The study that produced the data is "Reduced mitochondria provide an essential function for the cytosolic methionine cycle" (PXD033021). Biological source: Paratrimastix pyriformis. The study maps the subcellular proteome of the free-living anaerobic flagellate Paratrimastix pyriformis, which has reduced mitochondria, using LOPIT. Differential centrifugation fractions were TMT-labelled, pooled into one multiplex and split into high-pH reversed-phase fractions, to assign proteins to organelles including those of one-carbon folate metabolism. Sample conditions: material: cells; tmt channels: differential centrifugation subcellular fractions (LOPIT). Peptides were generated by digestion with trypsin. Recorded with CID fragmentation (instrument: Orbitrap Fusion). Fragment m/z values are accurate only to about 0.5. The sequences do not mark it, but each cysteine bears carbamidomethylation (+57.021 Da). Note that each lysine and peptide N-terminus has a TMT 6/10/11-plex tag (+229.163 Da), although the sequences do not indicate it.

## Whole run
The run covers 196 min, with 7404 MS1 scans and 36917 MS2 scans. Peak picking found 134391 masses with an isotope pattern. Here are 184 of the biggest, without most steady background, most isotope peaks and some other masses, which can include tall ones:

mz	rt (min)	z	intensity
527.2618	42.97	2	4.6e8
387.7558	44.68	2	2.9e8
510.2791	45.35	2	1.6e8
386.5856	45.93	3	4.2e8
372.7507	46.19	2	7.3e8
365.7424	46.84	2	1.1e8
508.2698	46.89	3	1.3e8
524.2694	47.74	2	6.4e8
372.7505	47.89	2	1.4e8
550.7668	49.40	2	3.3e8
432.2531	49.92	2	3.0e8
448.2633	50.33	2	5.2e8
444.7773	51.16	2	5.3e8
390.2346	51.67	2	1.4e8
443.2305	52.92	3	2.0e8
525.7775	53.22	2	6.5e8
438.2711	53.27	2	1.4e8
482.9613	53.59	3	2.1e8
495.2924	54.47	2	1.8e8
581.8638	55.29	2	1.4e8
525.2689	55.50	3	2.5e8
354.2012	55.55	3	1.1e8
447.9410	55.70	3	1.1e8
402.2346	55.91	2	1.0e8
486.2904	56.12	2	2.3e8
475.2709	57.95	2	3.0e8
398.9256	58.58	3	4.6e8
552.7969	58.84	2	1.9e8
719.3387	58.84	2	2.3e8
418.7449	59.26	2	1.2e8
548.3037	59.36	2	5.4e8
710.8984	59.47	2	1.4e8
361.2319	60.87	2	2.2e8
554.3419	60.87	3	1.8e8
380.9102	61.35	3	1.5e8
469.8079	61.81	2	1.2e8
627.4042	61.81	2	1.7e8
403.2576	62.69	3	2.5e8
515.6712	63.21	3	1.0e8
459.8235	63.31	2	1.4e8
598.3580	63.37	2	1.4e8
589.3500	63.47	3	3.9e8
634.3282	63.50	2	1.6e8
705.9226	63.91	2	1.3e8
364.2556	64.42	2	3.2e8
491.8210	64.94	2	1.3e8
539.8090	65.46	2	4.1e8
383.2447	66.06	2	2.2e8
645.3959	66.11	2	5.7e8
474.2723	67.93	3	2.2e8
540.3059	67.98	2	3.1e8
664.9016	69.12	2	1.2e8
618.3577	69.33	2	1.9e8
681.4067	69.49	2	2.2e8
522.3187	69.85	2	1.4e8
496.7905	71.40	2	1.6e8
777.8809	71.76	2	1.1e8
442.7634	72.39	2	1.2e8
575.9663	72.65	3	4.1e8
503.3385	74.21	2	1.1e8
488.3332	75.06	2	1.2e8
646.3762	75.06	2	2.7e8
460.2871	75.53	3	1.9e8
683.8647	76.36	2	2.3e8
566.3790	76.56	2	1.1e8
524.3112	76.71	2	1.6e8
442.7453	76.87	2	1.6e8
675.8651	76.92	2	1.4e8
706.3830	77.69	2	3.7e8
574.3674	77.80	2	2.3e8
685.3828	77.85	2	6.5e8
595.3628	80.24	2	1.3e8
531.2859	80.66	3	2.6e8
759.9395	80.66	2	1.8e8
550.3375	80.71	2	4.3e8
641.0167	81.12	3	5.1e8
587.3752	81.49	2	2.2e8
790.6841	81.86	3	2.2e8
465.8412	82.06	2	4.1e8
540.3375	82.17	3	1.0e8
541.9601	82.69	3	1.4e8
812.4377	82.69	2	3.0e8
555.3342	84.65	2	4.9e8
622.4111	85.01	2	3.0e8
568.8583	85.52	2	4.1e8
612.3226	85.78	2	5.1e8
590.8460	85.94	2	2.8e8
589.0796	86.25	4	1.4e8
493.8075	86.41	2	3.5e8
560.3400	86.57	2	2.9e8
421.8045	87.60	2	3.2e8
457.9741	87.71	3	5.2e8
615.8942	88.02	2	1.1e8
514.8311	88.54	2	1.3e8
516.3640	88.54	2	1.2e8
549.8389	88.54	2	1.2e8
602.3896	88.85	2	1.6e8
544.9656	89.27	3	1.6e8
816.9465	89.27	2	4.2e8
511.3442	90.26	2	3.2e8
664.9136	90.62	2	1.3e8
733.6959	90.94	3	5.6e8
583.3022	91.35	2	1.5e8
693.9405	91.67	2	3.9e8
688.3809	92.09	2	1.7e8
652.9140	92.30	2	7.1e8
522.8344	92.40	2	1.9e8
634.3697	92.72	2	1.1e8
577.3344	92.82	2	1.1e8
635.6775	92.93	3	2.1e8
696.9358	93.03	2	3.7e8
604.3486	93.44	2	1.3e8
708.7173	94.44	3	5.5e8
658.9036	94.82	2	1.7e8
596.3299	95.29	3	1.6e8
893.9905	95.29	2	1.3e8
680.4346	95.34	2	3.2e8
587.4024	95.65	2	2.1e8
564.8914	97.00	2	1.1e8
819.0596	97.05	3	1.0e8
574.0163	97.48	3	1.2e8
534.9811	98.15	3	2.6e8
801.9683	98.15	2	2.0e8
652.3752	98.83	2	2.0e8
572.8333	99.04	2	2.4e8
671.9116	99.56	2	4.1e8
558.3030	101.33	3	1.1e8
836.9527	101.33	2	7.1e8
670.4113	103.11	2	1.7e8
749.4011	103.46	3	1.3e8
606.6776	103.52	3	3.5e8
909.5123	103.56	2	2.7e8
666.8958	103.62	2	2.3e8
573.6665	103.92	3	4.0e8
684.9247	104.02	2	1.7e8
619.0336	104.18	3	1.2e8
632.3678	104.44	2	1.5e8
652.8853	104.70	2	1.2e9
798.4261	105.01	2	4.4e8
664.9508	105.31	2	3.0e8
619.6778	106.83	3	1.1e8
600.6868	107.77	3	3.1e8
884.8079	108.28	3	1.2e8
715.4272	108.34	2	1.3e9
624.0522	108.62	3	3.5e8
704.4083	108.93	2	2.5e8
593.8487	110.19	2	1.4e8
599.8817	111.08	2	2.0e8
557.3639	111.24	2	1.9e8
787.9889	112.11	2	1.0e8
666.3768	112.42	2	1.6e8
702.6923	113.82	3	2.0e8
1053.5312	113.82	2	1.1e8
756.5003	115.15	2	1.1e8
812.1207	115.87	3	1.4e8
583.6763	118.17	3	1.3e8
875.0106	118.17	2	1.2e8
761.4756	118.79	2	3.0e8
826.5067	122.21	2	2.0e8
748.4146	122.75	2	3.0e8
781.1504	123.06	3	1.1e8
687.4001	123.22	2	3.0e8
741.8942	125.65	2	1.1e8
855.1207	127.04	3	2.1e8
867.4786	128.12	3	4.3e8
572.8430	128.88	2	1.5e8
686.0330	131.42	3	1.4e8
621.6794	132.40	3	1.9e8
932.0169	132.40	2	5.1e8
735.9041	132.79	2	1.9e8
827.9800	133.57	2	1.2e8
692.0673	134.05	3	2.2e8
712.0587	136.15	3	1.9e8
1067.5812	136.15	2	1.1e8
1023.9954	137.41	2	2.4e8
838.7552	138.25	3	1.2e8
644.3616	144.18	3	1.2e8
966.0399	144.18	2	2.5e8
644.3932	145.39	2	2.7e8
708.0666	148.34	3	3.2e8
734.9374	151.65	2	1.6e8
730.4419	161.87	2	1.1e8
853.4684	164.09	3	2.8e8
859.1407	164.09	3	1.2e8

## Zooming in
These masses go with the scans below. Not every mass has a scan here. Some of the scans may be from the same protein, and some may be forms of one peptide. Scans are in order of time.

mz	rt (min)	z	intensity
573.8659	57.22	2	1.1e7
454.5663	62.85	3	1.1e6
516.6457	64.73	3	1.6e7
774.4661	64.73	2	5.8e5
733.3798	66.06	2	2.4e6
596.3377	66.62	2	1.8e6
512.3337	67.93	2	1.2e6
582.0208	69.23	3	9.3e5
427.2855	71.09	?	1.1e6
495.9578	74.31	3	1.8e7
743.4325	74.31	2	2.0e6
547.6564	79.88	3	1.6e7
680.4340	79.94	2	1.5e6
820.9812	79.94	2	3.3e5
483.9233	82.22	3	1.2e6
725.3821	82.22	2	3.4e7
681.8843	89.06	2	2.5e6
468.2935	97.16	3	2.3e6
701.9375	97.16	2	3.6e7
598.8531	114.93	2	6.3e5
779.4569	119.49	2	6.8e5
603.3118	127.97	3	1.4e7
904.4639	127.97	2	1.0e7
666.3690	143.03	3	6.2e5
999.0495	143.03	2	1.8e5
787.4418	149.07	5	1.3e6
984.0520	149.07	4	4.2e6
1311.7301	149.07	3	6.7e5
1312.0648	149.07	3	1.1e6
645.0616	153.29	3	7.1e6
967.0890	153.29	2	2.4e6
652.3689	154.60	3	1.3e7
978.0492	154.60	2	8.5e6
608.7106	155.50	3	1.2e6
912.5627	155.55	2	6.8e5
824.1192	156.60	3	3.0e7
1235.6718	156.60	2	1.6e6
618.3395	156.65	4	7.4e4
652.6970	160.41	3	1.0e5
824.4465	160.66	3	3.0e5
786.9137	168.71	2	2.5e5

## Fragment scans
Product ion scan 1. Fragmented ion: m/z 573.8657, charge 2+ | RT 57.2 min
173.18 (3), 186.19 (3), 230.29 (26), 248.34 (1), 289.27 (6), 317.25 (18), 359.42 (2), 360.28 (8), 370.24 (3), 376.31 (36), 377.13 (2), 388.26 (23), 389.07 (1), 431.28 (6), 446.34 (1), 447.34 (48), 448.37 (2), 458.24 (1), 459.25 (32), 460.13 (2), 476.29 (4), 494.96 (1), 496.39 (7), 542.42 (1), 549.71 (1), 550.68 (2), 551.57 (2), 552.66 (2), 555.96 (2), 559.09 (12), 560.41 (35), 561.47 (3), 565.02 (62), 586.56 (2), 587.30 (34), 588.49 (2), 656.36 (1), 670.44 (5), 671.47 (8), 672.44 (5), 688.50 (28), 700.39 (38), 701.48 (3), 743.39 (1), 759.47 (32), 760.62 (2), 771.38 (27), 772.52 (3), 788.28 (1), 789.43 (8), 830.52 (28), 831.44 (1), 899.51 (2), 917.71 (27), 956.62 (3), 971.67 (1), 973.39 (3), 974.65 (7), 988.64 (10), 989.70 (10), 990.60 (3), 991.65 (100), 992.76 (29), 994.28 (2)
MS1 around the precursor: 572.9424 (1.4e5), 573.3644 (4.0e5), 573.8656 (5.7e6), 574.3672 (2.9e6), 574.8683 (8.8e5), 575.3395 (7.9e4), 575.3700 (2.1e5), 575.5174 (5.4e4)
Call: SAAQLAK
Estimated confidence: almost certain, 99%
Protein: E3 ubiquitin-protein ligase HERC2 (PAPYR_6903, A0ABQ8UH86)
Ions assigned:
- precursor-18^2, 565.02
- y2, 447.34
- b5, 700.39
- y1, 376.31
- y3, 560.41
- b4, 587.30
- y5, 759.47
- b3, 459.25
- y4, 688.50
- y6, 830.52
- b6, 771.38
- b2, 388.26
- b1, 317.25
- y4-17, 671.47
- a2, 360.28
- a3, 431.28
- a1, 289.27
- y4-18, 670.44
- b2-18, 370.24
- y3 isotope, 561.47
- b5 isotope, 701.48
- b6 isotope, 772.52
- y2 isotope, 448.37
- b4 isotope, 588.49
- y5 isotope, 760.62
- y1 isotope, 377.13
- b3 isotope, 460.13
- y6 isotope, 831.44
- b2 isotope, 389.07

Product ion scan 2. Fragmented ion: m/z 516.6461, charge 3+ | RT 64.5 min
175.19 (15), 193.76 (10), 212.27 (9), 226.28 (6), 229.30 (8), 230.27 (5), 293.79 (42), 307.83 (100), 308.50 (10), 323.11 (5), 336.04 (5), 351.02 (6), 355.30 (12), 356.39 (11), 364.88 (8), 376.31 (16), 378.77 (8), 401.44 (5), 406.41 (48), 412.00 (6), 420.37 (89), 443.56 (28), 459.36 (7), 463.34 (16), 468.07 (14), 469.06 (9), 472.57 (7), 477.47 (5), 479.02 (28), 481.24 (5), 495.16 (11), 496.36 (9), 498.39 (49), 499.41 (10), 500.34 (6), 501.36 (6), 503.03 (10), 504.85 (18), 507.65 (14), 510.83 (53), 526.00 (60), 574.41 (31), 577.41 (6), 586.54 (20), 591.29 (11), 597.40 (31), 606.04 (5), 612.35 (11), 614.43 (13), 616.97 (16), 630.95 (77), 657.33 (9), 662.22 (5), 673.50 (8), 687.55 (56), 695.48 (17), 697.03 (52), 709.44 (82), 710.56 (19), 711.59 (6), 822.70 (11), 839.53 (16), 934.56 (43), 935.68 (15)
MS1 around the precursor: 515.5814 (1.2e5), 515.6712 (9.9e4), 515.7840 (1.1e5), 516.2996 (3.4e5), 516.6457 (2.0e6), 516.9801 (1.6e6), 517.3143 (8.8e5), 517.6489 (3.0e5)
Call: RVEPQPNPLLR
Estimated confidence: almost certain, 99%
Protein: E3 ubiquitin-protein ligase HERC2 (PAPYR_6903, A0ABQ8UH86)
Ions assigned:
- b3^2, 307.83
- b5^2, 420.37
- y6, 709.44
- b9^2, 630.95
- b7^2, 526.00
- b10^2, 687.55
- precursor-18^3, 510.83
- y4, 498.39
- y8, 934.56
- b3-17, 597.40
- b8^2, 574.41
- a3, 586.54
- y6 isotope, 710.56
- b5, 839.53
- y8 isotope, 935.68
- y1, 175.19
- y8^2, 468.07
- b3, 614.43
- y6^2, 355.30
- y5, 612.35
- y4 isotope, 499.41
- b1^2, 193.76
- y3, 401.44
- y4-17, 481.24

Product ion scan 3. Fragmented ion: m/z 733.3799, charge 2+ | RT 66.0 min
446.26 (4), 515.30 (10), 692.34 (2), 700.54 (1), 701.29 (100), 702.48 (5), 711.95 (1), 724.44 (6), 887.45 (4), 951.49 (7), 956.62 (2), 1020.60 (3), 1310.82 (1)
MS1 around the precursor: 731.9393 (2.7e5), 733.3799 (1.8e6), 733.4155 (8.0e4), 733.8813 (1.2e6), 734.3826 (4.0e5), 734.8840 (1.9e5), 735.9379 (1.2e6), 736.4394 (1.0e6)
Call: TDAM(+15.99)TADQLVR
Estimated confidence: highly likely, 90%
Protein: E3 ubiquitin-protein ligase HERC2 (PAPYR_6903, A0ABQ8UH86)
Ions assigned:
- y6, 701.29
- y4, 515.30
- b7, 951.49
- precursor-18^2, 724.44
- y6 isotope, 702.48
- b2, 446.26
- y9, 1020.60

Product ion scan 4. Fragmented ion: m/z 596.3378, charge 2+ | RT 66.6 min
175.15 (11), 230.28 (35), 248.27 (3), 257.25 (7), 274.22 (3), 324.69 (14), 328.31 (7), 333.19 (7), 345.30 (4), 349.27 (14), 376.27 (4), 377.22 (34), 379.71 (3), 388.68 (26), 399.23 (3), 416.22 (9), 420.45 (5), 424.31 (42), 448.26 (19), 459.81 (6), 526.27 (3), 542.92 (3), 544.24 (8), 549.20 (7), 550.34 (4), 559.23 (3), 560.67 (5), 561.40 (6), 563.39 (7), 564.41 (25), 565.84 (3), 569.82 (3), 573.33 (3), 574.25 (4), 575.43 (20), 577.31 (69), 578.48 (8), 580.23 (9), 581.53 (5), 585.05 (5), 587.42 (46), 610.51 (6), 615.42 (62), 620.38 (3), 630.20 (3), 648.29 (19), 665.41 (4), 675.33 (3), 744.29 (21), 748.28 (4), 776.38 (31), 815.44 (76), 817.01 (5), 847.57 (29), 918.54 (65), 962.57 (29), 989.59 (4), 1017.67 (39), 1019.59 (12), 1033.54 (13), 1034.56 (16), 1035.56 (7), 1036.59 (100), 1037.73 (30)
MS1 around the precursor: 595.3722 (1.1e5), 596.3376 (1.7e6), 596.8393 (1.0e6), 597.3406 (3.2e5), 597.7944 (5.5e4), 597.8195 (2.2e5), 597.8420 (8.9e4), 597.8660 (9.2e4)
Call: FAEAQAAVR
Estimated confidence: almost certain, 99%
Protein: E3 ubiquitin-protein ligase HERC2 (PAPYR_6903, A0ABQ8UH86)
Ions assigned:
- y8, 815.44
- b3, 577.31
- b7, 918.54
- y6, 615.42
- precursor-18^2, 587.42
- b8, 1017.67
- b1, 377.22
- b5, 776.38
- b6, 847.57
- y7, 744.29
- b2, 448.26
- b4, 648.29
- a1, 349.27
- y1, 175.15
- y4, 416.22
- y5, 544.24
- b3 isotope, 578.48
- y2-17, 257.25
- a3, 549.20
- y3-17, 328.31
- y3, 345.30
- a8, 989.59
- b4-18, 630.20
- y2, 274.22
- b3-18, 559.23
- y5-18, 526.27
- a4, 620.38

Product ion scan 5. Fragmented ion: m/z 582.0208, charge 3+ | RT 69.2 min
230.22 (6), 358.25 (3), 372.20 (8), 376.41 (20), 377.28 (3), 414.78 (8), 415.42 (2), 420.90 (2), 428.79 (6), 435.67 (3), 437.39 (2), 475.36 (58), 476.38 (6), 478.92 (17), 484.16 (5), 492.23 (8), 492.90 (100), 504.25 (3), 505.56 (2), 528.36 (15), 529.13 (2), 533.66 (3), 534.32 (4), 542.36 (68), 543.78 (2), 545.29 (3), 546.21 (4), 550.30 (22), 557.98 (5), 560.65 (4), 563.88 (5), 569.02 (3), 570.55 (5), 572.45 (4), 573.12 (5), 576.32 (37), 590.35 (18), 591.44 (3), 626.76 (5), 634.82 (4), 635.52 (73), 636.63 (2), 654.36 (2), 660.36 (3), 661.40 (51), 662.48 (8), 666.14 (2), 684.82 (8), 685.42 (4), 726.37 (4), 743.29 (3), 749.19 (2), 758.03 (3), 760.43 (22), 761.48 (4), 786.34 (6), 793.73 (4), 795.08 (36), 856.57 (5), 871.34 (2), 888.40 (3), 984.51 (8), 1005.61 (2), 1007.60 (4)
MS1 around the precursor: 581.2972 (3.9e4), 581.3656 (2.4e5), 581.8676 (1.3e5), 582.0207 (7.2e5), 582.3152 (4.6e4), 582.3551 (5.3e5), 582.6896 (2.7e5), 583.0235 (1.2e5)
Call: RVGSNLQVADVK
Estimated confidence: almost certain, 99%
Protein: E3 ubiquitin-protein ligase HERC2 (PAPYR_6903, A0ABQ8UH86)
Ions assigned:
- b7^2, 492.90
- b10^2, 635.52
- b3 or b8^2, 542.36
- y2, 475.36
- y4, 661.40
- precursor-18^3, 576.32
- y5, 760.43
- y1, 376.41
- y3, 590.35
- y4 isotope, 662.48
- b7, 984.51
- b5^2, 372.20
- y2 isotope, 476.38
- b6^2, 428.79
- b6, 856.57
- b5-17, 726.37
- y5 isotope, 761.48
- y3 isotope, 591.44
- y1 isotope, 377.28

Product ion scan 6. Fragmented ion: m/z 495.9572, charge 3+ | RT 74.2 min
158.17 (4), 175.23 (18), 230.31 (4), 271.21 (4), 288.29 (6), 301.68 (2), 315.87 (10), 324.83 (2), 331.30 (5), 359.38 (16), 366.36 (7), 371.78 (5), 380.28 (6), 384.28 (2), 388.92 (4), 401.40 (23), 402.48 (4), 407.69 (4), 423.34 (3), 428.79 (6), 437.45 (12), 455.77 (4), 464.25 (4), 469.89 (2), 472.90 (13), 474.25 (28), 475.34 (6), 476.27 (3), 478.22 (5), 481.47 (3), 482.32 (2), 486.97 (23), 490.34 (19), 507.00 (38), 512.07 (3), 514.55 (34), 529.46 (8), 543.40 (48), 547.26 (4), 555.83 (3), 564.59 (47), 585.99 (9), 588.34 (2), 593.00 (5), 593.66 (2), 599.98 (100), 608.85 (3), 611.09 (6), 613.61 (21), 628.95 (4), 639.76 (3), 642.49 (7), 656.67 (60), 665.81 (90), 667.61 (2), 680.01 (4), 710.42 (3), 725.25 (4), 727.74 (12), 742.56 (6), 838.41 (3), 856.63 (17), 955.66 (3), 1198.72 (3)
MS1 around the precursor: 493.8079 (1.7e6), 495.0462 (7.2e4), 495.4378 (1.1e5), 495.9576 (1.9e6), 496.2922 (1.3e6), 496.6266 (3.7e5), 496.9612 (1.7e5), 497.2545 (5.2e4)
Call: EDRENVLLLR
Estimated confidence: almost certain, 99%
Protein: E3 ubiquitin-protein ligase HERC2 (PAPYR_6903, A0ABQ8UH86)
Ions assigned:
- b8^2, 599.98
- b9^2, 656.67
- b7^2, 543.40
- y9^2, 564.59
- y8^2, 507.00
- y4, 514.55
- b2, 474.25
- b6^2, 486.97
- y3, 401.40
- y5, 613.61
- precursor-18^3, 490.34
- y1, 175.23
- y7, 856.63
- b1, 359.38
- b5^2, 437.45
- y6, 727.74
- b3^2, 315.87
- b2 isotope, 475.34
- y2, 288.29
- a1, 331.30
- y3 isotope, 402.48
- y1-17, 158.17
- b8, 1198.72

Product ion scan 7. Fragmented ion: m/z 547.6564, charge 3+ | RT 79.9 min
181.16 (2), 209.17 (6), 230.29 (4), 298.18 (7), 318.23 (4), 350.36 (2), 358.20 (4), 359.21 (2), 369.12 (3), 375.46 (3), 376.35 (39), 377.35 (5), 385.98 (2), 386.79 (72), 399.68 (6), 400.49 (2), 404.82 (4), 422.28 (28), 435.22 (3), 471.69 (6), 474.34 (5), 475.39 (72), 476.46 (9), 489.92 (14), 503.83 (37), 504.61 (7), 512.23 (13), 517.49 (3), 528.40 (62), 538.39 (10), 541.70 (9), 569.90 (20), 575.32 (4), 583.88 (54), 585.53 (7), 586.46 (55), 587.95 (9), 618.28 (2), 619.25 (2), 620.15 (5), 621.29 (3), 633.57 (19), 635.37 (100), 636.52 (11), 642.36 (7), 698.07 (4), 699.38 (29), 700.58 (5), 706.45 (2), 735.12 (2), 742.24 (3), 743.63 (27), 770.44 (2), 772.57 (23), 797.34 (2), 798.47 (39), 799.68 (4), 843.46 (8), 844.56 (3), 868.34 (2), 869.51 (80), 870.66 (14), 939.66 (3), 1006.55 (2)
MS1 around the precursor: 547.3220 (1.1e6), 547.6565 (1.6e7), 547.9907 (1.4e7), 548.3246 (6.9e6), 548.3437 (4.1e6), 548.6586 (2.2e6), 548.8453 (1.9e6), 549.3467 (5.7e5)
Call: QIDLVAHCVK
Estimated confidence: almost certain, 99%
Protein: E3 ubiquitin-protein ligase HERC2 (PAPYR_6903, A0ABQ8UH86)
Ions assigned:
- y3, 635.37
- b6, 869.51
- y2, 475.39
- y4^2, 386.79
- y7^2, 528.40
- b8^2, 583.88
- b5, 798.47
- y1, 376.35
- b7^2, 503.83
- b4, 699.38
- y5^2, 422.28
- y4, 772.57
- b9^2 or y9-18^2, 633.57
- b6 isotope, 870.66
- y3 isotope, 636.52
- precursor-18^3, 541.70
- y2 isotope, 476.46
- y5, 843.46
- y9^2, 642.36
- y6^2, 471.69
- b5^2, 399.68
- b4 isotope, 700.58
- y1 isotope, 377.35
- b1, 358.20
- y3^2, 318.23
- y5 isotope, 844.56
- b6^2, 435.22
- b7, 1006.55

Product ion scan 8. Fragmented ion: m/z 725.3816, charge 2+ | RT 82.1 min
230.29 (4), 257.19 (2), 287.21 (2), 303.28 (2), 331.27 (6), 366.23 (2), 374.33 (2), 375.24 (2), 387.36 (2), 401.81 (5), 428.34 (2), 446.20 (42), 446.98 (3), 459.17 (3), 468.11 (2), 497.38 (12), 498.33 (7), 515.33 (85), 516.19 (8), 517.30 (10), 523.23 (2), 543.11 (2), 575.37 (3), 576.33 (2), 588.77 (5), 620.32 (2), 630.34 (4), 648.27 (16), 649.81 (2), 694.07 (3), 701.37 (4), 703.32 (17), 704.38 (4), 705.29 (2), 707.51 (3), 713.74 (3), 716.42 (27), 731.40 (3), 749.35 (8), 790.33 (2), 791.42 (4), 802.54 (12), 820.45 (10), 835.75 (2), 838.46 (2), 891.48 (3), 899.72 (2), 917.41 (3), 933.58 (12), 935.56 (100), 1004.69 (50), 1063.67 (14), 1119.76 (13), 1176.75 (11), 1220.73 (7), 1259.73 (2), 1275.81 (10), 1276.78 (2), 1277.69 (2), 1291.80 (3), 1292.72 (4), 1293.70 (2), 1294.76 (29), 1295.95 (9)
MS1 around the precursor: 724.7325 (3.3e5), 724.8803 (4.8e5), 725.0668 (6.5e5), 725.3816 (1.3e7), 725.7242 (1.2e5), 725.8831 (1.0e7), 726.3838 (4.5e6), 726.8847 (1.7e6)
Relative to scan 3, this peptide measures about 16.00 Da lighter. Shared peaks include scan 3's b2, y4 and y6. Shifted by that mass: scan 3's b7 to 935.56, y9 to 1004.69.
Call: TDAMTADQLVR
Estimated confidence: almost certain, 99%
Protein: E3 ubiquitin-protein ligase HERC2 (PAPYR_6903, A0ABQ8UH86)
Ions assigned:
- b7, 935.56
- y4, 515.33
- y9, 1004.69
- b2, 446.20
- precursor-18^2, 716.42
- b4, 648.27
- b8, 1063.67
- y10, 1119.76
- y4-18, 497.38
- y7, 802.54
- y8, 933.58
- b9, 1176.75
- b3, 517.30
- b10, 1275.81
- b6, 820.45
- b5, 749.35
- y4 isotope, 516.19
- b1, 331.27
- y7^2, 401.81
- y6, 701.37
- b5-18, 731.40
- b7-18, 917.41
- b10 isotope, 1276.78
- y2-17, 257.19
- a4, 620.32
- y3, 387.36
- a1, 303.28
- b2-18, 428.34

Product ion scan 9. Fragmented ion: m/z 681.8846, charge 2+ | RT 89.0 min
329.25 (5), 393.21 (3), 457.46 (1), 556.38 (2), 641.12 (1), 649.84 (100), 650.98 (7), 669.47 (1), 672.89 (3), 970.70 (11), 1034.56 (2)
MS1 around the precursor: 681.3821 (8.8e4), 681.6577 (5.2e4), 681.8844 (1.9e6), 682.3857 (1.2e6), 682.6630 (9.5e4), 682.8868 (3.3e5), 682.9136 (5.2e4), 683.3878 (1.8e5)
Call: VGAVLSVDAM(+15.99)R
Estimated confidence: almost certain, 99%
Protein: E3 ubiquitin-protein ligase HERC2 (PAPYR_6903, A0ABQ8UH86)
Ions assigned:
- b8, 970.70
- b1, 329.25
- y3, 393.21
- precursor-18^2, 672.89
- y10, 1034.56
- b4, 556.38
- b5, 669.47

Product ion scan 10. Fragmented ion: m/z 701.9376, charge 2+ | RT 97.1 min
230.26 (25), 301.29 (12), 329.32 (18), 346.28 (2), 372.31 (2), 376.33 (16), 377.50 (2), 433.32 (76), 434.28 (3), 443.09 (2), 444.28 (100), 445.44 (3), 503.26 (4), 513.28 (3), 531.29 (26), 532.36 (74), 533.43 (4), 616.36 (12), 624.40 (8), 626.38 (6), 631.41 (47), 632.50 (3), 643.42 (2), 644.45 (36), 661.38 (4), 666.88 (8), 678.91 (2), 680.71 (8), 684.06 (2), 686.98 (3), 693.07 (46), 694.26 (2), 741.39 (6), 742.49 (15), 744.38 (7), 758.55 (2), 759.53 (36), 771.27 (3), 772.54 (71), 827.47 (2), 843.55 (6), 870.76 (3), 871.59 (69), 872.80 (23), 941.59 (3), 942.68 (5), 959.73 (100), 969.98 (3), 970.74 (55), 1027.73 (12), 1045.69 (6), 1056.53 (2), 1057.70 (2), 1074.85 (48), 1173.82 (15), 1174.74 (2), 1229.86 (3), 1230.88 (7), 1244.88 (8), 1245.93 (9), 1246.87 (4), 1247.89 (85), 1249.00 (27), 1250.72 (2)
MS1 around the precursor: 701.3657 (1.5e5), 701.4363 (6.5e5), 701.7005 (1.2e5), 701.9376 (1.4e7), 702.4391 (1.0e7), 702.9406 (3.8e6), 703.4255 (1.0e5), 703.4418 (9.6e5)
Call: VDSLQVVGK
Estimated confidence: almost certain, 99%
Protein: E3 ubiquitin-protein ligase HERC2 (PAPYR_6903, A0ABQ8UH86)
Ions assigned:
- b2, 444.28
- y7, 959.73
- y2, 433.32
- y3, 532.36
- b5, 772.54
- b6, 871.59
- b7, 970.74
- y8, 1074.85
- y4, 631.41
- precursor-18^2, 693.07
- y5, 759.53
- b4, 644.45
- b3, 531.29
- b1, 329.32
- y1, 376.33
- y5-17, 742.49
- b8, 1027.73
- a1, 301.29
- a4, 616.36
- a6, 843.55
- b4-18, 626.38
- a3, 503.26
- y3 isotope, 533.43
- b2 isotope, 445.44
- y4 isotope, 632.50
- b3-18, 513.28
- y2 isotope, 434.28
- y7-18, 941.59
- y8-17, 1057.70
- y1 isotope, 377.50

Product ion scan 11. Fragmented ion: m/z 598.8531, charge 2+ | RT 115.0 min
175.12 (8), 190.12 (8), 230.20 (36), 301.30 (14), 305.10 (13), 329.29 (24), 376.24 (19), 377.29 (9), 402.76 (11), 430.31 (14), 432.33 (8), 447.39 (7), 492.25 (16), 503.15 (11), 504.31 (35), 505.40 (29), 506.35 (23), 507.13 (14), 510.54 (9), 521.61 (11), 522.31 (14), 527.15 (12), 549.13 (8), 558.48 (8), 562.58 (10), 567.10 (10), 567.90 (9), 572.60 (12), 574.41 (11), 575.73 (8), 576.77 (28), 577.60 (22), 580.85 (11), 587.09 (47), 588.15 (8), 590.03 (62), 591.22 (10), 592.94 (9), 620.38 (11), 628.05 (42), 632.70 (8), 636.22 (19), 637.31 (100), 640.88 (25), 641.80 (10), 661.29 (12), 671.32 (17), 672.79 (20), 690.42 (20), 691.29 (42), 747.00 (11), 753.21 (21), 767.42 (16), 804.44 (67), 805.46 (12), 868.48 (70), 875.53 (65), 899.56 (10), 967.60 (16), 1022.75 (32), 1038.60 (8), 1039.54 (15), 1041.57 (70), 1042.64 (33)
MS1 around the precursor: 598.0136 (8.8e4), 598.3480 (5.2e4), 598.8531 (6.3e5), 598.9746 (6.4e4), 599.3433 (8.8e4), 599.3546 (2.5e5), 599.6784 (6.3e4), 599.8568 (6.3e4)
Call: VTFNLAFR
Estimated confidence: almost certain, 99%
Protein: E3 ubiquitin-protein ligase HERC2 (PAPYR_6903, A0ABQ8UH86)
Ions assigned:
- y7, 868.48
- b5, 804.44
- b6, 875.53
- precursor-18^2, 590.03
- b4, 691.29
- b7, 1022.75
- b1, 329.29
- y4, 506.35
- y3-17, 376.24
- y6, 767.42
- b2, 430.31
- a1, 301.30
- b5 isotope, 805.46
- y5, 620.38
- y1, 175.12

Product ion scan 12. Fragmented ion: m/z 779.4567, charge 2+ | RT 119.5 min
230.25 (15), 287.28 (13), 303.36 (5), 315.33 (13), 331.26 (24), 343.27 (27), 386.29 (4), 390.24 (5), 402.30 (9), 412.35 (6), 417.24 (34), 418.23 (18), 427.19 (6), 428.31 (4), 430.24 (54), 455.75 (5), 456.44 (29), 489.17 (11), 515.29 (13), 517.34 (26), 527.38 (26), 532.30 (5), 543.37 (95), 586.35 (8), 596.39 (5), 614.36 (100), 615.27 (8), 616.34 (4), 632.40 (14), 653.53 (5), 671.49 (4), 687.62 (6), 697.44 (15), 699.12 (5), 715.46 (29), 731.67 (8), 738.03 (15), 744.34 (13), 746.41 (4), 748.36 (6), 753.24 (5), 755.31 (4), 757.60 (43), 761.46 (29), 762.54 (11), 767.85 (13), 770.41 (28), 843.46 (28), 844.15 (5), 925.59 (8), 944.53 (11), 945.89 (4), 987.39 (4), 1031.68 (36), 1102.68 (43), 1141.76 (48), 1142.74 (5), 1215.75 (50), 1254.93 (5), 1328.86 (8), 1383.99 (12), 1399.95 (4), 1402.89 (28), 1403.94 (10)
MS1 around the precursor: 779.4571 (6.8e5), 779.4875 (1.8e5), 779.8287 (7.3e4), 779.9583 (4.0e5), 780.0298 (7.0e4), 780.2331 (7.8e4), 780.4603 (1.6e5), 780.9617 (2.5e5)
Call: LLASTPLTDIER
Estimated confidence: almost certain, 99%
Protein: E3 ubiquitin-protein ligase HERC2 (PAPYR_6903, A0ABQ8UH86)
Ions assigned:
- b4, 614.36
- y11, 1215.75
- b9, 1141.76
- y10, 1102.68
- y9, 1031.68
- y3, 417.24
- b5, 715.46
- b2, 456.44
- precursor-18^2, 770.41
- y7, 843.46
- b1, 343.27
- b3, 527.38
- b5-18, 697.44
- y4-17, 515.29
- y2-17, 287.28
- a1, 315.33
- b11, 1383.99
- y8, 944.53
- b4 isotope, 615.27
- a4, 586.35
- b7, 925.59
- a5, 687.62
- b10, 1254.93
- b4-18, 596.39
- y4, 532.30
- b9 isotope, 1142.74
- y6, 746.41

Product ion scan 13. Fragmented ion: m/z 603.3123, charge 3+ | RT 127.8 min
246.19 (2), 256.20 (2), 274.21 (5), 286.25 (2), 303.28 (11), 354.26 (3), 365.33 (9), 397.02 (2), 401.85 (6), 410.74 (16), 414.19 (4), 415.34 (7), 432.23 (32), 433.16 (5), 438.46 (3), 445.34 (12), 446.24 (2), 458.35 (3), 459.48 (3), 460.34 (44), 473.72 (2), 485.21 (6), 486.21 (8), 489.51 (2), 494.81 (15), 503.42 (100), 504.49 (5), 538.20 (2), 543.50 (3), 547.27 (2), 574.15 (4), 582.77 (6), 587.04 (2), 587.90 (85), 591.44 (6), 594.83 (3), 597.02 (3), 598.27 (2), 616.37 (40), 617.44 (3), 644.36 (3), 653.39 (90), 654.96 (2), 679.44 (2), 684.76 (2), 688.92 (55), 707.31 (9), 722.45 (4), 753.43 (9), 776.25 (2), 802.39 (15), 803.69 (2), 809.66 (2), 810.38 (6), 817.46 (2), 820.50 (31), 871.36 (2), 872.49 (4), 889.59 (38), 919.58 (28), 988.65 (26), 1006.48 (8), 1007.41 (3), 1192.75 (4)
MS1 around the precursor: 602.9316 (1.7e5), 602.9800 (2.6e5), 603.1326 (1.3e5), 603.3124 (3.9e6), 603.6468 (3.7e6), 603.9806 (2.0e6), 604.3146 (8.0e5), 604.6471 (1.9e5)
Call: STECLVSWLAEQR
Estimated confidence: almost certain, 99%
Protein: E3 ubiquitin-protein ligase HERC2 (PAPYR_6903, A0ABQ8UH86)
Ions assigned:
- y4, 503.42
- b9^2, 653.39
- b8-18^2, 587.90
- b10^2, 688.92
- b6^2, 460.34
- y5, 616.37
- y7, 889.59
- y3, 432.23
- b5, 820.50
- b6, 919.58
- y8, 988.65
- b5^2, 410.74
- y8^2 or b7-18^2, 494.81
- y6 or b5-18, 802.39
- y7^2, 445.34
- y2, 303.28
- b11^2, 753.43
- b4, 707.31
- b7, 1006.48
- y3-17, 415.34
- y6^2, 401.85
- y3 isotope, 433.16
- y4 isotope, 504.49
- b8, 1192.75
- y5 isotope, 617.44
- b8^2, 597.02
- b7 isotope, 1007.41
- b3, 547.27

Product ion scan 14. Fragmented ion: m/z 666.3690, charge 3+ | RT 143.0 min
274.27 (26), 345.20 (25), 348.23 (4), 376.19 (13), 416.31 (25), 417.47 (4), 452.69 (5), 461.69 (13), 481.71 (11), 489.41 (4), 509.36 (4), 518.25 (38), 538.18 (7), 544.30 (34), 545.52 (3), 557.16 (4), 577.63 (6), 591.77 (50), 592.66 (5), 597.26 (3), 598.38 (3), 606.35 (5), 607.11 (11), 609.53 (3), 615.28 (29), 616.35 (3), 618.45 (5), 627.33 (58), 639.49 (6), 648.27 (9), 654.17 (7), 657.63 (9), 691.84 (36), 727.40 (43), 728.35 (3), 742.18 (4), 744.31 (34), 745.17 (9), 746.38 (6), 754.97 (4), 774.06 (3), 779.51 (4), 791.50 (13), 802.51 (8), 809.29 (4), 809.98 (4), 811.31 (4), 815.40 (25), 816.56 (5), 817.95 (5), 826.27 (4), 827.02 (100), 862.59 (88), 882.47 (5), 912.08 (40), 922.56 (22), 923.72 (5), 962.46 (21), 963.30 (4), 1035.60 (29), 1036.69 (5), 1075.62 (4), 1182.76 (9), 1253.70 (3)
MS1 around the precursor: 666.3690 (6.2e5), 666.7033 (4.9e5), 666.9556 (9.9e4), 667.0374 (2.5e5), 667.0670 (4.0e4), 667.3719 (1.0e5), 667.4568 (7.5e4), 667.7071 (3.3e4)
Relative to scan 4, the neutral mass is about 805.42 Da heavier. The peaks in common include that scan's y2, y3, y4, y5, y6, y7 and y8. Moved by the same mass: scan 4's b1 to 1182.76 (b8 here), b2 to 1253.70 (b9 here).
Call: LYTDSILFAEAQAAVR
Estimated confidence: almost certain, 99%
Protein: E3 ubiquitin-protein ligase HERC2 (PAPYR_6903, A0ABQ8UH86)
Ions assigned:
- b13^2, 827.02
- b14^2, 862.59
- b9^2, 627.33
- b8^2, 591.77
- b11^2, 727.40
- b15^2, 912.08
- b7^2, 518.25
- b10^2, 691.84
- y5, 544.30
- y7, 744.31
- b7, 1035.60
- y6, 615.28
- y2, 274.27
- y4, 416.31
- y8, 815.40
- y3, 345.20
- b6, 922.56
- y9, 962.46
- b12^2 or b5-18, 791.50
- b6^2, 461.69
- b3, 607.11
- y9^2, 481.71
- y7 isotope, 745.17
- b8, 1182.76
- y10^2, 538.18
- b9-18^2, 618.45
- b7 isotope, 1036.69
- b6 isotope, 923.72
- b13-18^2, 817.95
- y8 isotope, 816.56
- b5, 809.29
- y4 isotope, 417.47
- y9 isotope, 963.30
- y10, 1075.62
- y6-17, 598.38
- y6-18, 597.26
- y6 isotope, 616.35
- b9, 1253.70

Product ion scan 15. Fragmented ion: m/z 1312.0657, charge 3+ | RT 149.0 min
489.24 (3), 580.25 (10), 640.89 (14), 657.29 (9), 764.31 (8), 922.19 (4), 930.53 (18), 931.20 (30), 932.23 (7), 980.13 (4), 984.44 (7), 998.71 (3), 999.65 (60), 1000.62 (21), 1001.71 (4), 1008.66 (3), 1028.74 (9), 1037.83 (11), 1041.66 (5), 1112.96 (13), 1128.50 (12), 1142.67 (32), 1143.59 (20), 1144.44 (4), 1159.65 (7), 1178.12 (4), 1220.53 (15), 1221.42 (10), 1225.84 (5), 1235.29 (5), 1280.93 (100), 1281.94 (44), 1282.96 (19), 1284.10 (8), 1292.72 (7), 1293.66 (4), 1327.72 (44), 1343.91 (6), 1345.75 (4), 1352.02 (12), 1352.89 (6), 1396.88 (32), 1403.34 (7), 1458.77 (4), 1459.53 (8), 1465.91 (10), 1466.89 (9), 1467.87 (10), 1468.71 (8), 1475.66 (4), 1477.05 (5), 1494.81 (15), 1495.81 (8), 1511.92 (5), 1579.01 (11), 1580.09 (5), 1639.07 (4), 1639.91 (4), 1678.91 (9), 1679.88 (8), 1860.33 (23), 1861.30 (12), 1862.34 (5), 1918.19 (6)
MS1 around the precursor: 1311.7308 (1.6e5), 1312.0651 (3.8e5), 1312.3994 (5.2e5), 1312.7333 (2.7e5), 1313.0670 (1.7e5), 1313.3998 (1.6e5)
Call: SATPAPTEGTPAPSPSPAAGVPAILNAPALPANLVEK via the M+1 peak
Estimated confidence: highly likely, 90%
Protein: E3 ubiquitin-protein ligase HERC2 (PAPYR_6903, A0ABQ8UH86)
Ions assigned:
- y10, 1280.93
- y7, 999.65
- y10 isotope, 1281.94
- b10, 1142.67
- y16, 1860.33
- y7 isotope, 1000.62
- b10 isotope, 1143.59
- y16^2, 930.53
- b14, 1494.81
- y23^2, 1220.53
- y10^2, 640.89
- y21^2, 1128.50
- y11, 1352.02
- y16 isotope, 1861.30
- y13, 1579.01
- b21^2, 1037.83
- y12, 1465.91
- b30^2, 1467.87
- y12 isotope, 1466.89
- b16, 1678.91
- b21-18^2, 1028.74
- b14 isotope, 1495.81
- b16 isotope, 1679.88
- b12-18, 1292.72
- y11 isotope, 1352.89
- b19, 1918.19
- b25-18^2, 1225.84
- y13 isotope, 1580.09
- b9, 1041.66
- b12-18 isotope, 1293.66
- y29^2, 1475.66
- y17^2, 980.13
- y32^2, 1639.07
- b30-18^2, 1458.77
- b24^2, 1178.12
- b3, 489.24
- y18^2, 1008.66

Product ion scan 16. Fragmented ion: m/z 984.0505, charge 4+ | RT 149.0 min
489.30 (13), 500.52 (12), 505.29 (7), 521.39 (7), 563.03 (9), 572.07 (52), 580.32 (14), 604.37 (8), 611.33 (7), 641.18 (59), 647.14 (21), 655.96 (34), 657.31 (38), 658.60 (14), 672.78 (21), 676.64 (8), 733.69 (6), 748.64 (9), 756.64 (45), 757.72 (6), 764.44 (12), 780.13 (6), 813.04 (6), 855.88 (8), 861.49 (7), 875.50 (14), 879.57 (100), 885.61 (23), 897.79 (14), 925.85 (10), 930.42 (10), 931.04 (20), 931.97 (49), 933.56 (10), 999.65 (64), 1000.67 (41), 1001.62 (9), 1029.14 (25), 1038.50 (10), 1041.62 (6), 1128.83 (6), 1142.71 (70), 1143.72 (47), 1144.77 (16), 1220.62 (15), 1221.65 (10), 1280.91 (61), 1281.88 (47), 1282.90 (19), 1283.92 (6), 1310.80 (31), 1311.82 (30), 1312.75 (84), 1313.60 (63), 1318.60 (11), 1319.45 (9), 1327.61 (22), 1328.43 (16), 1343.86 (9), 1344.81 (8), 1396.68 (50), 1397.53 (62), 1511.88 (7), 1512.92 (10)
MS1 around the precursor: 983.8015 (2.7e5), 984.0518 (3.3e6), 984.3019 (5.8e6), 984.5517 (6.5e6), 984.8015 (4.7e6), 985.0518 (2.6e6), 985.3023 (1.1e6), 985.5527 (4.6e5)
Call: SATPAPTEGTPAPSPSPAAGVPAILNAPALPANLVEK
Estimated confidence: highly likely, 90%
Protein: E3 ubiquitin-protein ligase HERC2 (PAPYR_6903, A0ABQ8UH86)
Ions assigned:
- y25^2, 1312.75
- b10, 1142.71
- y7, 999.65
- y10, 1280.91
- y10^2, 641.18
- b10^2, 572.07
- y27^2, 1396.68
- y10 isotope, 1281.88
- b10 isotope, 1143.72
- y7 isotope, 1000.67
- b12^2, 655.96
- b12, 1310.80
- b12 isotope, 1311.82
- y6-17, 885.61
- b27^2, 1327.61
- y23^2, 1220.62
- b3, 489.30
- y7^2, 500.52
- y11^2, 676.64
- y3, 604.37
- y2, 505.29
- b9^2, 521.39
- y12^2, 733.69
- b9, 1041.62

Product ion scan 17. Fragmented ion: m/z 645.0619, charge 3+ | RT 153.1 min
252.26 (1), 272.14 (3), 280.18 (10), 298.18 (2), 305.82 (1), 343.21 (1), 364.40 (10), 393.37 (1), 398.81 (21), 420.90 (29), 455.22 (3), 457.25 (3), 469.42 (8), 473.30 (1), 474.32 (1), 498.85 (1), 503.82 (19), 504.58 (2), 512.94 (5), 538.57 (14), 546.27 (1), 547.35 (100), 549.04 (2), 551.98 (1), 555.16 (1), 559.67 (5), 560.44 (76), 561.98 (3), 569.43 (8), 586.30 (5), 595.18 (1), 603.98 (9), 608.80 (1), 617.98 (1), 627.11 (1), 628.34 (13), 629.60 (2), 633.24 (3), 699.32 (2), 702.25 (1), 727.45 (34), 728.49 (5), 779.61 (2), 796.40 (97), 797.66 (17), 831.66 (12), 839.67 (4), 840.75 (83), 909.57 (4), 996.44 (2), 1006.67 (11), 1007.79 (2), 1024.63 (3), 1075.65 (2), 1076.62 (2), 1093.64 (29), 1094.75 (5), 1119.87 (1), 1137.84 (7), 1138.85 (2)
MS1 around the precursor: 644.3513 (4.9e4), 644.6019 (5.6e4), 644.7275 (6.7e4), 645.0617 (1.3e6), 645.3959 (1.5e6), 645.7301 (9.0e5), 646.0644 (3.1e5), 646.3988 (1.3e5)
Call: ILTAVLPSLPIENAPR
Estimated confidence: almost certain, 99%
Protein: E3 ubiquitin-protein ligase HERC2 (PAPYR_6903, A0ABQ8UH86)
Ions assigned:
- y10^2, 547.35
- y7, 796.40
- b6, 840.75
- b9-18^2, 560.44
- b5, 727.45
- b6^2, 420.90
- y10, 1093.64
- y7^2, 398.81
- b8-18^2, 503.82
- y10-18^2, 538.57
- b4, 628.34
- b14^2, 831.66
- b8-18, 1006.67
- b5^2, 364.40
- y11^2, 603.98
- b7^2, 469.42
- b9, 1137.84
- b8^2, 512.94
- y10 isotope, 1094.75
- b5 isotope, 728.49
- y5, 586.30
- y8, 909.57
- y2, 272.14
- y8^2, 455.22
- b8, 1024.63
- y4, 457.25
- b9 isotope, 1138.85
- y9, 996.44
- y6, 699.32
- y10-18, 1075.65
- b8-18 isotope, 1007.79
- y10-18 isotope, 1076.62

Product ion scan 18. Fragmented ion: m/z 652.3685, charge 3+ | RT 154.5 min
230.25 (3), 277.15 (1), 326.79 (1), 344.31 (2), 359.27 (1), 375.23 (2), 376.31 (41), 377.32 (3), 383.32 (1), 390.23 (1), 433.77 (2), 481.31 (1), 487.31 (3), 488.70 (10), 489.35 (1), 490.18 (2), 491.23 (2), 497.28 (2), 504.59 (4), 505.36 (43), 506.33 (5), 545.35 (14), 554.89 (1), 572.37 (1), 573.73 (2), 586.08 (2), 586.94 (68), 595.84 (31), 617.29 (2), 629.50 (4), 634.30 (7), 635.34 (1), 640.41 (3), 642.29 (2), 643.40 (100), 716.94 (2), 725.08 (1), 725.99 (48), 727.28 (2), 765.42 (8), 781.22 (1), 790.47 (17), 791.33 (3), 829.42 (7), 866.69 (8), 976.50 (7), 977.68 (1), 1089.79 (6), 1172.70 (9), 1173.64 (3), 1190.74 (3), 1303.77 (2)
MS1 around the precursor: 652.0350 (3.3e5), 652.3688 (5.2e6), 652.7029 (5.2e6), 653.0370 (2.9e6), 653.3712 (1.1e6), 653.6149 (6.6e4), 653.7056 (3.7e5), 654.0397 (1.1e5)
Call: GGLDEQFLTLFEK
Estimated confidence: almost certain, 99%
Protein: E3 ubiquitin-protein ligase HERC2 (PAPYR_6903, A0ABQ8UH86)
Ions assigned:
- b10-18^2, 643.40
- b9-18^2, 586.94
- b11^2, 725.99
- y2, 505.36
- y1, 376.31
- b9^2, 595.84
- b12^2, 790.47
- b8^2, 545.35
- b7^2, 488.70
- b9-18, 1172.70
- y4, 765.42
- y5, 866.69
- b6, 829.42
- y3-18, 634.30
- b7, 976.50
- b8, 1089.79
- y2 isotope, 506.33
- b9, 1190.74
- y1 isotope, 377.32
- y2-18, 487.31
- y5^2, 433.77
- b11-18^2, 716.94
- b10, 1303.77
- b2, 344.31
- b7 isotope, 977.68
- y3-18 isotope, 635.34

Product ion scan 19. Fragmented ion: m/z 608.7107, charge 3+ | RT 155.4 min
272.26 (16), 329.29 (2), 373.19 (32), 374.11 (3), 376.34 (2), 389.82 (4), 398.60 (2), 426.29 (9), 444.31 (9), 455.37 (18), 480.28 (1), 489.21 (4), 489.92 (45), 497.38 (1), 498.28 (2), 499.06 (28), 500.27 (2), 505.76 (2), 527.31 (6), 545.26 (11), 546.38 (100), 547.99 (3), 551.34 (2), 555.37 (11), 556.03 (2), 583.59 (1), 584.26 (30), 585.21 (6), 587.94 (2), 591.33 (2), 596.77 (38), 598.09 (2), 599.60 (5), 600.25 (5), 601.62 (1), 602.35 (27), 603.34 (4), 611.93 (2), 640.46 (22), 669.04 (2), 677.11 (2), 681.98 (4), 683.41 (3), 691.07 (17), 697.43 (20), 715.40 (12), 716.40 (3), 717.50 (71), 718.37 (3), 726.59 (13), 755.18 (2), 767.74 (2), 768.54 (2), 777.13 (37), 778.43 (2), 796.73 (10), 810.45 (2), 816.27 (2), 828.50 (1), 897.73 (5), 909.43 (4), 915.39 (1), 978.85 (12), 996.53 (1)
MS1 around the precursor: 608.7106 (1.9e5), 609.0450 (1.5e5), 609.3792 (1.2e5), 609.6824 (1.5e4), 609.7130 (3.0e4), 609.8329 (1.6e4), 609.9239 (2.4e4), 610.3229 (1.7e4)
Call: AVVPSLISLIGTATPR
Estimated confidence: almost certain, 99%
Protein: E3 ubiquitin-protein ligase HERC2 (PAPYR_6903, A0ABQ8UH86)
Ions assigned:
- b9-18^2, 546.38
- b13-18^2, 717.50
- b8-18^2, 489.92
- b14^2, 777.13
- y3, 373.19
- y6-18, 584.26
- b8^2, 499.06
- y6, 602.35
- b11^2, 640.46
- y7-18, 697.43
- b7^2, 455.37
- b12^2, 691.07
- y2, 272.26
- b13^2, 726.59
- y7, 715.40
- y5, 545.26
- b9^2, 555.37
- b6, 796.73
- y4-18, 426.29
- y4, 444.31
- y5-18, 527.31
- y6-18 isotope, 585.21
- b7, 909.43
- y6 isotope, 603.34
- b12-18^2, 681.98
- y3 isotope, 374.11
- b5, 683.41
- y7 isotope, 716.40
- b6-18, 778.43

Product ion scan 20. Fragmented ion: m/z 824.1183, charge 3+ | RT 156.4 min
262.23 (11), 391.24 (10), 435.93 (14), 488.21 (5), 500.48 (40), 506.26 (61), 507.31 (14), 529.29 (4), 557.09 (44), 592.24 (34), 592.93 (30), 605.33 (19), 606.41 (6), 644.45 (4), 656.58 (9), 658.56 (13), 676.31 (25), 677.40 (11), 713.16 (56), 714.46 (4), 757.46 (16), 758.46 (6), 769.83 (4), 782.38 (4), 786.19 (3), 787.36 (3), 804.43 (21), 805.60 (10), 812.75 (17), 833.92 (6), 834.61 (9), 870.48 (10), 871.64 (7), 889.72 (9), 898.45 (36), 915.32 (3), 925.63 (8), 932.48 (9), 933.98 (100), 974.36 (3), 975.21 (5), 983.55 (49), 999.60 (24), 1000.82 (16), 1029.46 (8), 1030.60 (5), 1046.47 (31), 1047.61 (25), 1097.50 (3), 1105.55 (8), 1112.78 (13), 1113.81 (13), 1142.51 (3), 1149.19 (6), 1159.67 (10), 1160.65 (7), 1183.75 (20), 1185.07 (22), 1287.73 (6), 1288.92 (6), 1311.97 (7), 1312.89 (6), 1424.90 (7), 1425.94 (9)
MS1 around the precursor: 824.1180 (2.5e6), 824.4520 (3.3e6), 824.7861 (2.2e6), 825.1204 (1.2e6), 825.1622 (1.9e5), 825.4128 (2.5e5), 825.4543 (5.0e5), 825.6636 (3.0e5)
Call: SLVEVLELAQLNQQAVDESR
Estimated confidence: almost certain, 99%
Protein: E3 ubiquitin-protein ligase HERC2 (PAPYR_6903, A0ABQ8UH86)
Ions assigned:
- b15^2, 933.98
- y4, 506.26
- b11^2, 713.16
- b16^2, 983.55
- b8^2, 557.09
- b7^2, 500.48
- b14^2, 898.45
- y9, 1046.47
- y6, 676.31
- y9 isotope, 1047.61
- b7, 999.60
- y7, 804.43
- b9, 1183.75
- y5, 605.33
- b5, 757.46
- y4 isotope, 507.31
- b6^2, 435.93
- b4, 658.56
- b8, 1112.78
- y2, 262.23
- y6 isotope, 677.40
- y3, 391.24
- y7 isotope, 805.60
- y10, 1159.67
- b6, 870.48
- b10^2, 656.58
- y8, 932.48
- b18^2, 1105.55
- y9-17, 1029.46
- y10 isotope, 1160.65
- b11, 1424.90
- b10, 1311.97
- y5 isotope, 606.41
- b5 isotope, 758.46
- y11, 1287.73
- b10 isotope, 1312.89
- y9-17 isotope, 1030.60
- y4-18, 488.21
- b3, 529.29
- y11^2, 644.45
- y7-17, 787.36

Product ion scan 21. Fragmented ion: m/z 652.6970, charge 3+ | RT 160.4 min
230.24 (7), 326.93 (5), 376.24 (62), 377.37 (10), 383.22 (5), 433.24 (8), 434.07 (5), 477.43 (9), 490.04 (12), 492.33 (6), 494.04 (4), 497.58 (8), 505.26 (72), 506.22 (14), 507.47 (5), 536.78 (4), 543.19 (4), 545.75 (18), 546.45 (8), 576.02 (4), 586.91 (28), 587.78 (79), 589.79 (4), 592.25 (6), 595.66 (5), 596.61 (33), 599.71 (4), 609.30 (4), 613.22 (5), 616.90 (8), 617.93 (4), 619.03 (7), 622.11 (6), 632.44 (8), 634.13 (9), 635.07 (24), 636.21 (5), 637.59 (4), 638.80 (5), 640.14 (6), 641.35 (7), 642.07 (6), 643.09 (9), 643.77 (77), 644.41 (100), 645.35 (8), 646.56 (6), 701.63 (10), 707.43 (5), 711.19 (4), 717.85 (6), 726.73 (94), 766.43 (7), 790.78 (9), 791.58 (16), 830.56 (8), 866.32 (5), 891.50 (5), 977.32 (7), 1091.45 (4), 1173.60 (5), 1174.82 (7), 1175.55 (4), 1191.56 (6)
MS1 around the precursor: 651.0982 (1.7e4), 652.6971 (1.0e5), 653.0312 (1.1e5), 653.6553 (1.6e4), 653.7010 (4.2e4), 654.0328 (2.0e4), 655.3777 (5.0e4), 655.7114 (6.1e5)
Against scan 18, this peptide measures about 0.99 Da heavier. Shared peaks include that scan's b8^2, b12^2, y1 and y2.
Call: GGLDEQ(+0.98)FLTLFEK
Estimated confidence: highly likely, 95%
Protein: E3 ubiquitin-protein ligase HERC2 (PAPYR_6903, A0ABQ8UH86)
Ions assigned:
- b11^2, 726.73
- b9-18^2, 587.78
- b10-18^2, 643.77
- y2, 505.26
- y1, 376.24
- b9^2, 596.61
- b8^2, 545.75
- y2 isotope, 506.22
- y1 isotope, 377.37
- b5, 701.63
- b12^2, 790.78
- b6, 830.56
- b9, 1191.56
- b9-18, 1173.60

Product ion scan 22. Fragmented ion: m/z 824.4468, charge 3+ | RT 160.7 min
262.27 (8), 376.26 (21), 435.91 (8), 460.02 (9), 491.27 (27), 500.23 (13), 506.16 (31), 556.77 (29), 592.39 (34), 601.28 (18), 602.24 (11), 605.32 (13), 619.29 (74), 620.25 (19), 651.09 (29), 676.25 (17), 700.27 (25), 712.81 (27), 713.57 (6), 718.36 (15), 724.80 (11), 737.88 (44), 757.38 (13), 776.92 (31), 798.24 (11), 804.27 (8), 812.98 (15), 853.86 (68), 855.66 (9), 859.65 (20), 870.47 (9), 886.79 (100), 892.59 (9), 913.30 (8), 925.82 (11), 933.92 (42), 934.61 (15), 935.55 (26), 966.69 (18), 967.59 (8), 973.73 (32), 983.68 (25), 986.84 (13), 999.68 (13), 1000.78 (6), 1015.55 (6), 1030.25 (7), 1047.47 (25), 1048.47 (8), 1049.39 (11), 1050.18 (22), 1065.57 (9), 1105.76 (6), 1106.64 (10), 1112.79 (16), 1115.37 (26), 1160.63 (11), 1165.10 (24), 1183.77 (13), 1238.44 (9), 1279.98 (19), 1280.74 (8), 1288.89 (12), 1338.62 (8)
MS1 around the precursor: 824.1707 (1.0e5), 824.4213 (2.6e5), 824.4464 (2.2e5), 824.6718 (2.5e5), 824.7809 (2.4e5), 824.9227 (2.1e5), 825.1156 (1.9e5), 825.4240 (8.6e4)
Compared with scan 20, this peptide measures about 0.99 Da heavier. Recurring here: that scan's b15^2, b16^2, b18^2, y2, y4, y5, y6 and y7.
Call: SLVEVLELAQLN(+0.98)QQAVDESR
Estimated confidence: more likely than not, 70%
Other possibilities: SLVEVLELAQLNQ(+0.98)QAVDESR [less likely, 15%]
Localization is not certain.
Protein: E3 ubiquitin-protein ligase HERC2 (PAPYR_6903, A0ABQ8UH86)
Ions assigned (top candidate):
- b15^2, 933.92
- b9^2, 592.39
- y4, 506.16
- b11^2, 712.81
- b16^2, 983.68
- y9, 1047.47
- y6, 676.25
- b8, 1112.79
- b7, 999.68
- b9, 1183.77
- b5, 757.38
- y5, 605.32
- y10, 1160.63
- b6, 870.47
- y7, 804.27
- y9 isotope, 1048.47
- b6^2, 435.91
- y2, 262.27
- y9-17, 1030.25
- b18^2, 1105.76
- b7 isotope, 1000.78

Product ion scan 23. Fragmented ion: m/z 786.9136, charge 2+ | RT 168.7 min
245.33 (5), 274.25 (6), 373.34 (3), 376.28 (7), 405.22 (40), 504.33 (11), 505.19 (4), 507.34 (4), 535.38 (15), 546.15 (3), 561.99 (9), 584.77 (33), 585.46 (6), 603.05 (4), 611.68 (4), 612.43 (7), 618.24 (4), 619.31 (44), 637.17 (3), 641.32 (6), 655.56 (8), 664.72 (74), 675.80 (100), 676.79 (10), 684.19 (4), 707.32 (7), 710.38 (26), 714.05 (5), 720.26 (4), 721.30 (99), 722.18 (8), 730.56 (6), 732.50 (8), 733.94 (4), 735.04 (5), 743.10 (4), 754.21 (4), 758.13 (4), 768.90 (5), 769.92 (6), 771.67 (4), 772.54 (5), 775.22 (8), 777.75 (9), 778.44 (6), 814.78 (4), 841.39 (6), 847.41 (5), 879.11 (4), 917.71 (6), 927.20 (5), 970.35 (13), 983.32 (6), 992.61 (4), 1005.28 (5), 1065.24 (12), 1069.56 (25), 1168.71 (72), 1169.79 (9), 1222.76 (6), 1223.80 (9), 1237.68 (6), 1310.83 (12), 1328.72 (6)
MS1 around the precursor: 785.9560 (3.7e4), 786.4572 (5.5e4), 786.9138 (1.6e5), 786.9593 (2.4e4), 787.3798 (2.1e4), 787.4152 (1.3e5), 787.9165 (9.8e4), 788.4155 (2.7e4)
Call: YFTEAEVVCLL
Estimated confidence: almost certain, 99%
Protein: E3 ubiquitin-protein ligase HERC2 (PAPYR_6903, A0ABQ8UH86)
Ions assigned:
- b8, 1168.71
- y3, 405.22
- b7, 1069.56
- b6, 970.35
- y4, 504.33
- precursor-18^2, 777.75
- b8 isotope, 1169.79
- y6, 732.50
- b9, 1328.72
- b5, 841.39
- b3, 641.32
- y2, 245.33
- y4 isotope, 505.19

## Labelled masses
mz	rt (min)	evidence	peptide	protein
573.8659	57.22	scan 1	SAAQLAK	E3 ubiquitin-protein ligase HERC2 (A0ABQ8UH86)
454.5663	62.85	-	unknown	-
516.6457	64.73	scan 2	RVEPQPNPLLR	E3 ubiquitin-protein ligase HERC2 (A0ABQ8UH86)
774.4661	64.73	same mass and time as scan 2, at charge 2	RVEPQPNPLLR	E3 ubiquitin-protein ligase HERC2 (A0ABQ8UH86)
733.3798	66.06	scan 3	TDAM(+15.99)TADQLVR	E3 ubiquitin-protein ligase HERC2 (A0ABQ8UH86)
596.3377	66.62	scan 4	FAEAQAAVR	E3 ubiquitin-protein ligase HERC2 (A0ABQ8UH86)
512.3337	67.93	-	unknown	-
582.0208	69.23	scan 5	RVGSNLQVADVK	E3 ubiquitin-protein ligase HERC2 (A0ABQ8UH86)
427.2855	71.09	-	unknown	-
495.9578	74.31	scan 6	EDRENVLLLR	E3 ubiquitin-protein ligase HERC2 (A0ABQ8UH86)
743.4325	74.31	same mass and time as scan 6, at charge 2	EDRENVLLLR	E3 ubiquitin-protein ligase HERC2 (A0ABQ8UH86)
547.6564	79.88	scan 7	QIDLVAHCVK	E3 ubiquitin-protein ligase HERC2 (A0ABQ8UH86)
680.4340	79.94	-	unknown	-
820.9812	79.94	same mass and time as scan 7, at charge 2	QIDLVAHCVK	E3 ubiquitin-protein ligase HERC2 (A0ABQ8UH86)
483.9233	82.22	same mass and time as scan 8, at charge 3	TDAMTADQLVR	E3 ubiquitin-protein ligase HERC2 (A0ABQ8UH86)
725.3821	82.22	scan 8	TDAMTADQLVR	E3 ubiquitin-protein ligase HERC2 (A0ABQ8UH86)
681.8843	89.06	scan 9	VGAVLSVDAM(+15.99)R	E3 ubiquitin-protein ligase HERC2 (A0ABQ8UH86)
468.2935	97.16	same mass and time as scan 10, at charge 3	VDSLQVVGK	E3 ubiquitin-protein ligase HERC2 (A0ABQ8UH86)
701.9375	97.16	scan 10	VDSLQVVGK	E3 ubiquitin-protein ligase HERC2 (A0ABQ8UH86)
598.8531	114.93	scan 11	VTFNLAFR	E3 ubiquitin-protein ligase HERC2 (A0ABQ8UH86)
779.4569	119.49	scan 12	LLASTPLTDIER	E3 ubiquitin-protein ligase HERC2 (A0ABQ8UH86)
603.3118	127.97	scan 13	STECLVSWLAEQR	E3 ubiquitin-protein ligase HERC2 (A0ABQ8UH86)
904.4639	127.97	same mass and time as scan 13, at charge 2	STECLVSWLAEQR	E3 ubiquitin-protein ligase HERC2 (A0ABQ8UH86)
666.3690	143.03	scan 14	LYTDSILFAEAQAAVR	E3 ubiquitin-protein ligase HERC2 (A0ABQ8UH86)
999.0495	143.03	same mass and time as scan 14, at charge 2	LYTDSILFAEAQAAVR	E3 ubiquitin-protein ligase HERC2 (A0ABQ8UH86)
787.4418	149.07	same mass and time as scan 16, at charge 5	SATPAPTEGTPAPSPSPAAGVPAILNAPALPANLVEK	E3 ubiquitin-protein ligase HERC2 (A0ABQ8UH86)
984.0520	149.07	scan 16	SATPAPTEGTPAPSPSPAAGVPAILNAPALPANLVEK	E3 ubiquitin-protein ligase HERC2 (A0ABQ8UH86)
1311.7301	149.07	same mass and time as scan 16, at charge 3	SATPAPTEGTPAPSPSPAAGVPAILNAPALPANLVEK	E3 ubiquitin-protein ligase HERC2 (A0ABQ8UH86)
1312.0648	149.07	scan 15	SATPAPTEGTPAPSPSPAAGVPAILNAPALPANLVEK via the M+1 peak	E3 ubiquitin-protein ligase HERC2 (A0ABQ8UH86)
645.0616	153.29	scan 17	ILTAVLPSLPIENAPR	E3 ubiquitin-protein ligase HERC2 (A0ABQ8UH86)
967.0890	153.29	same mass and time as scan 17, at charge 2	ILTAVLPSLPIENAPR	E3 ubiquitin-protein ligase HERC2 (A0ABQ8UH86)
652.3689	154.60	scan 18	GGLDEQFLTLFEK	E3 ubiquitin-protein ligase HERC2 (A0ABQ8UH86)
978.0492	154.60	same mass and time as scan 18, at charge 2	GGLDEQFLTLFEK	E3 ubiquitin-protein ligase HERC2 (A0ABQ8UH86)
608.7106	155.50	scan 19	AVVPSLISLIGTATPR	E3 ubiquitin-protein ligase HERC2 (A0ABQ8UH86)
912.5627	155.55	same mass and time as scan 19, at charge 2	AVVPSLISLIGTATPR	E3 ubiquitin-protein ligase HERC2 (A0ABQ8UH86)
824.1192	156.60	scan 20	SLVEVLELAQLNQQAVDESR	E3 ubiquitin-protein ligase HERC2 (A0ABQ8UH86)
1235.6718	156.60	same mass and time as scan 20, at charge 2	SLVEVLELAQLNQQAVDESR	E3 ubiquitin-protein ligase HERC2 (A0ABQ8UH86)
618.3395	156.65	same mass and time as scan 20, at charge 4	SLVEVLELAQLNQQAVDESR	E3 ubiquitin-protein ligase HERC2 (A0ABQ8UH86)
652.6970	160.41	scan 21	GGLDEQ(+0.98)FLTLFEK	E3 ubiquitin-protein ligase HERC2 (A0ABQ8UH86)
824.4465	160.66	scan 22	SLVEVLELAQLN(+0.98)QQAVDESR (site uncertain)	E3 ubiquitin-protein ligase HERC2 (A0ABQ8UH86)
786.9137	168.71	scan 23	YFTEAEVVCLL	E3 ubiquitin-protein ligase HERC2 (A0ABQ8UH86)

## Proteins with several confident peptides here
- Scans 1, 2, 3, 4, 5, 6, 7, 8, 9, 10, 11, 12, 13, 14, 15, 16, 17, 18, 19, 20, 21, 22 and 23: 19 peptides of E3 ubiquitin-protein ligase HERC2 (PAPYR_6903, A0ABQ8UH86). These scans cover residues 766-777, 792-804, 826-862, 924-934, 941-956, 989-1001, 1004-1014, 1032-1042, 1098-1109, 1119-1129, 1226-1233, 1242-1251, 1321-1330, 1435-1450, 1458-1473, 1731-1739, 1757-1776 and 1780-1786 of its 4214 residues.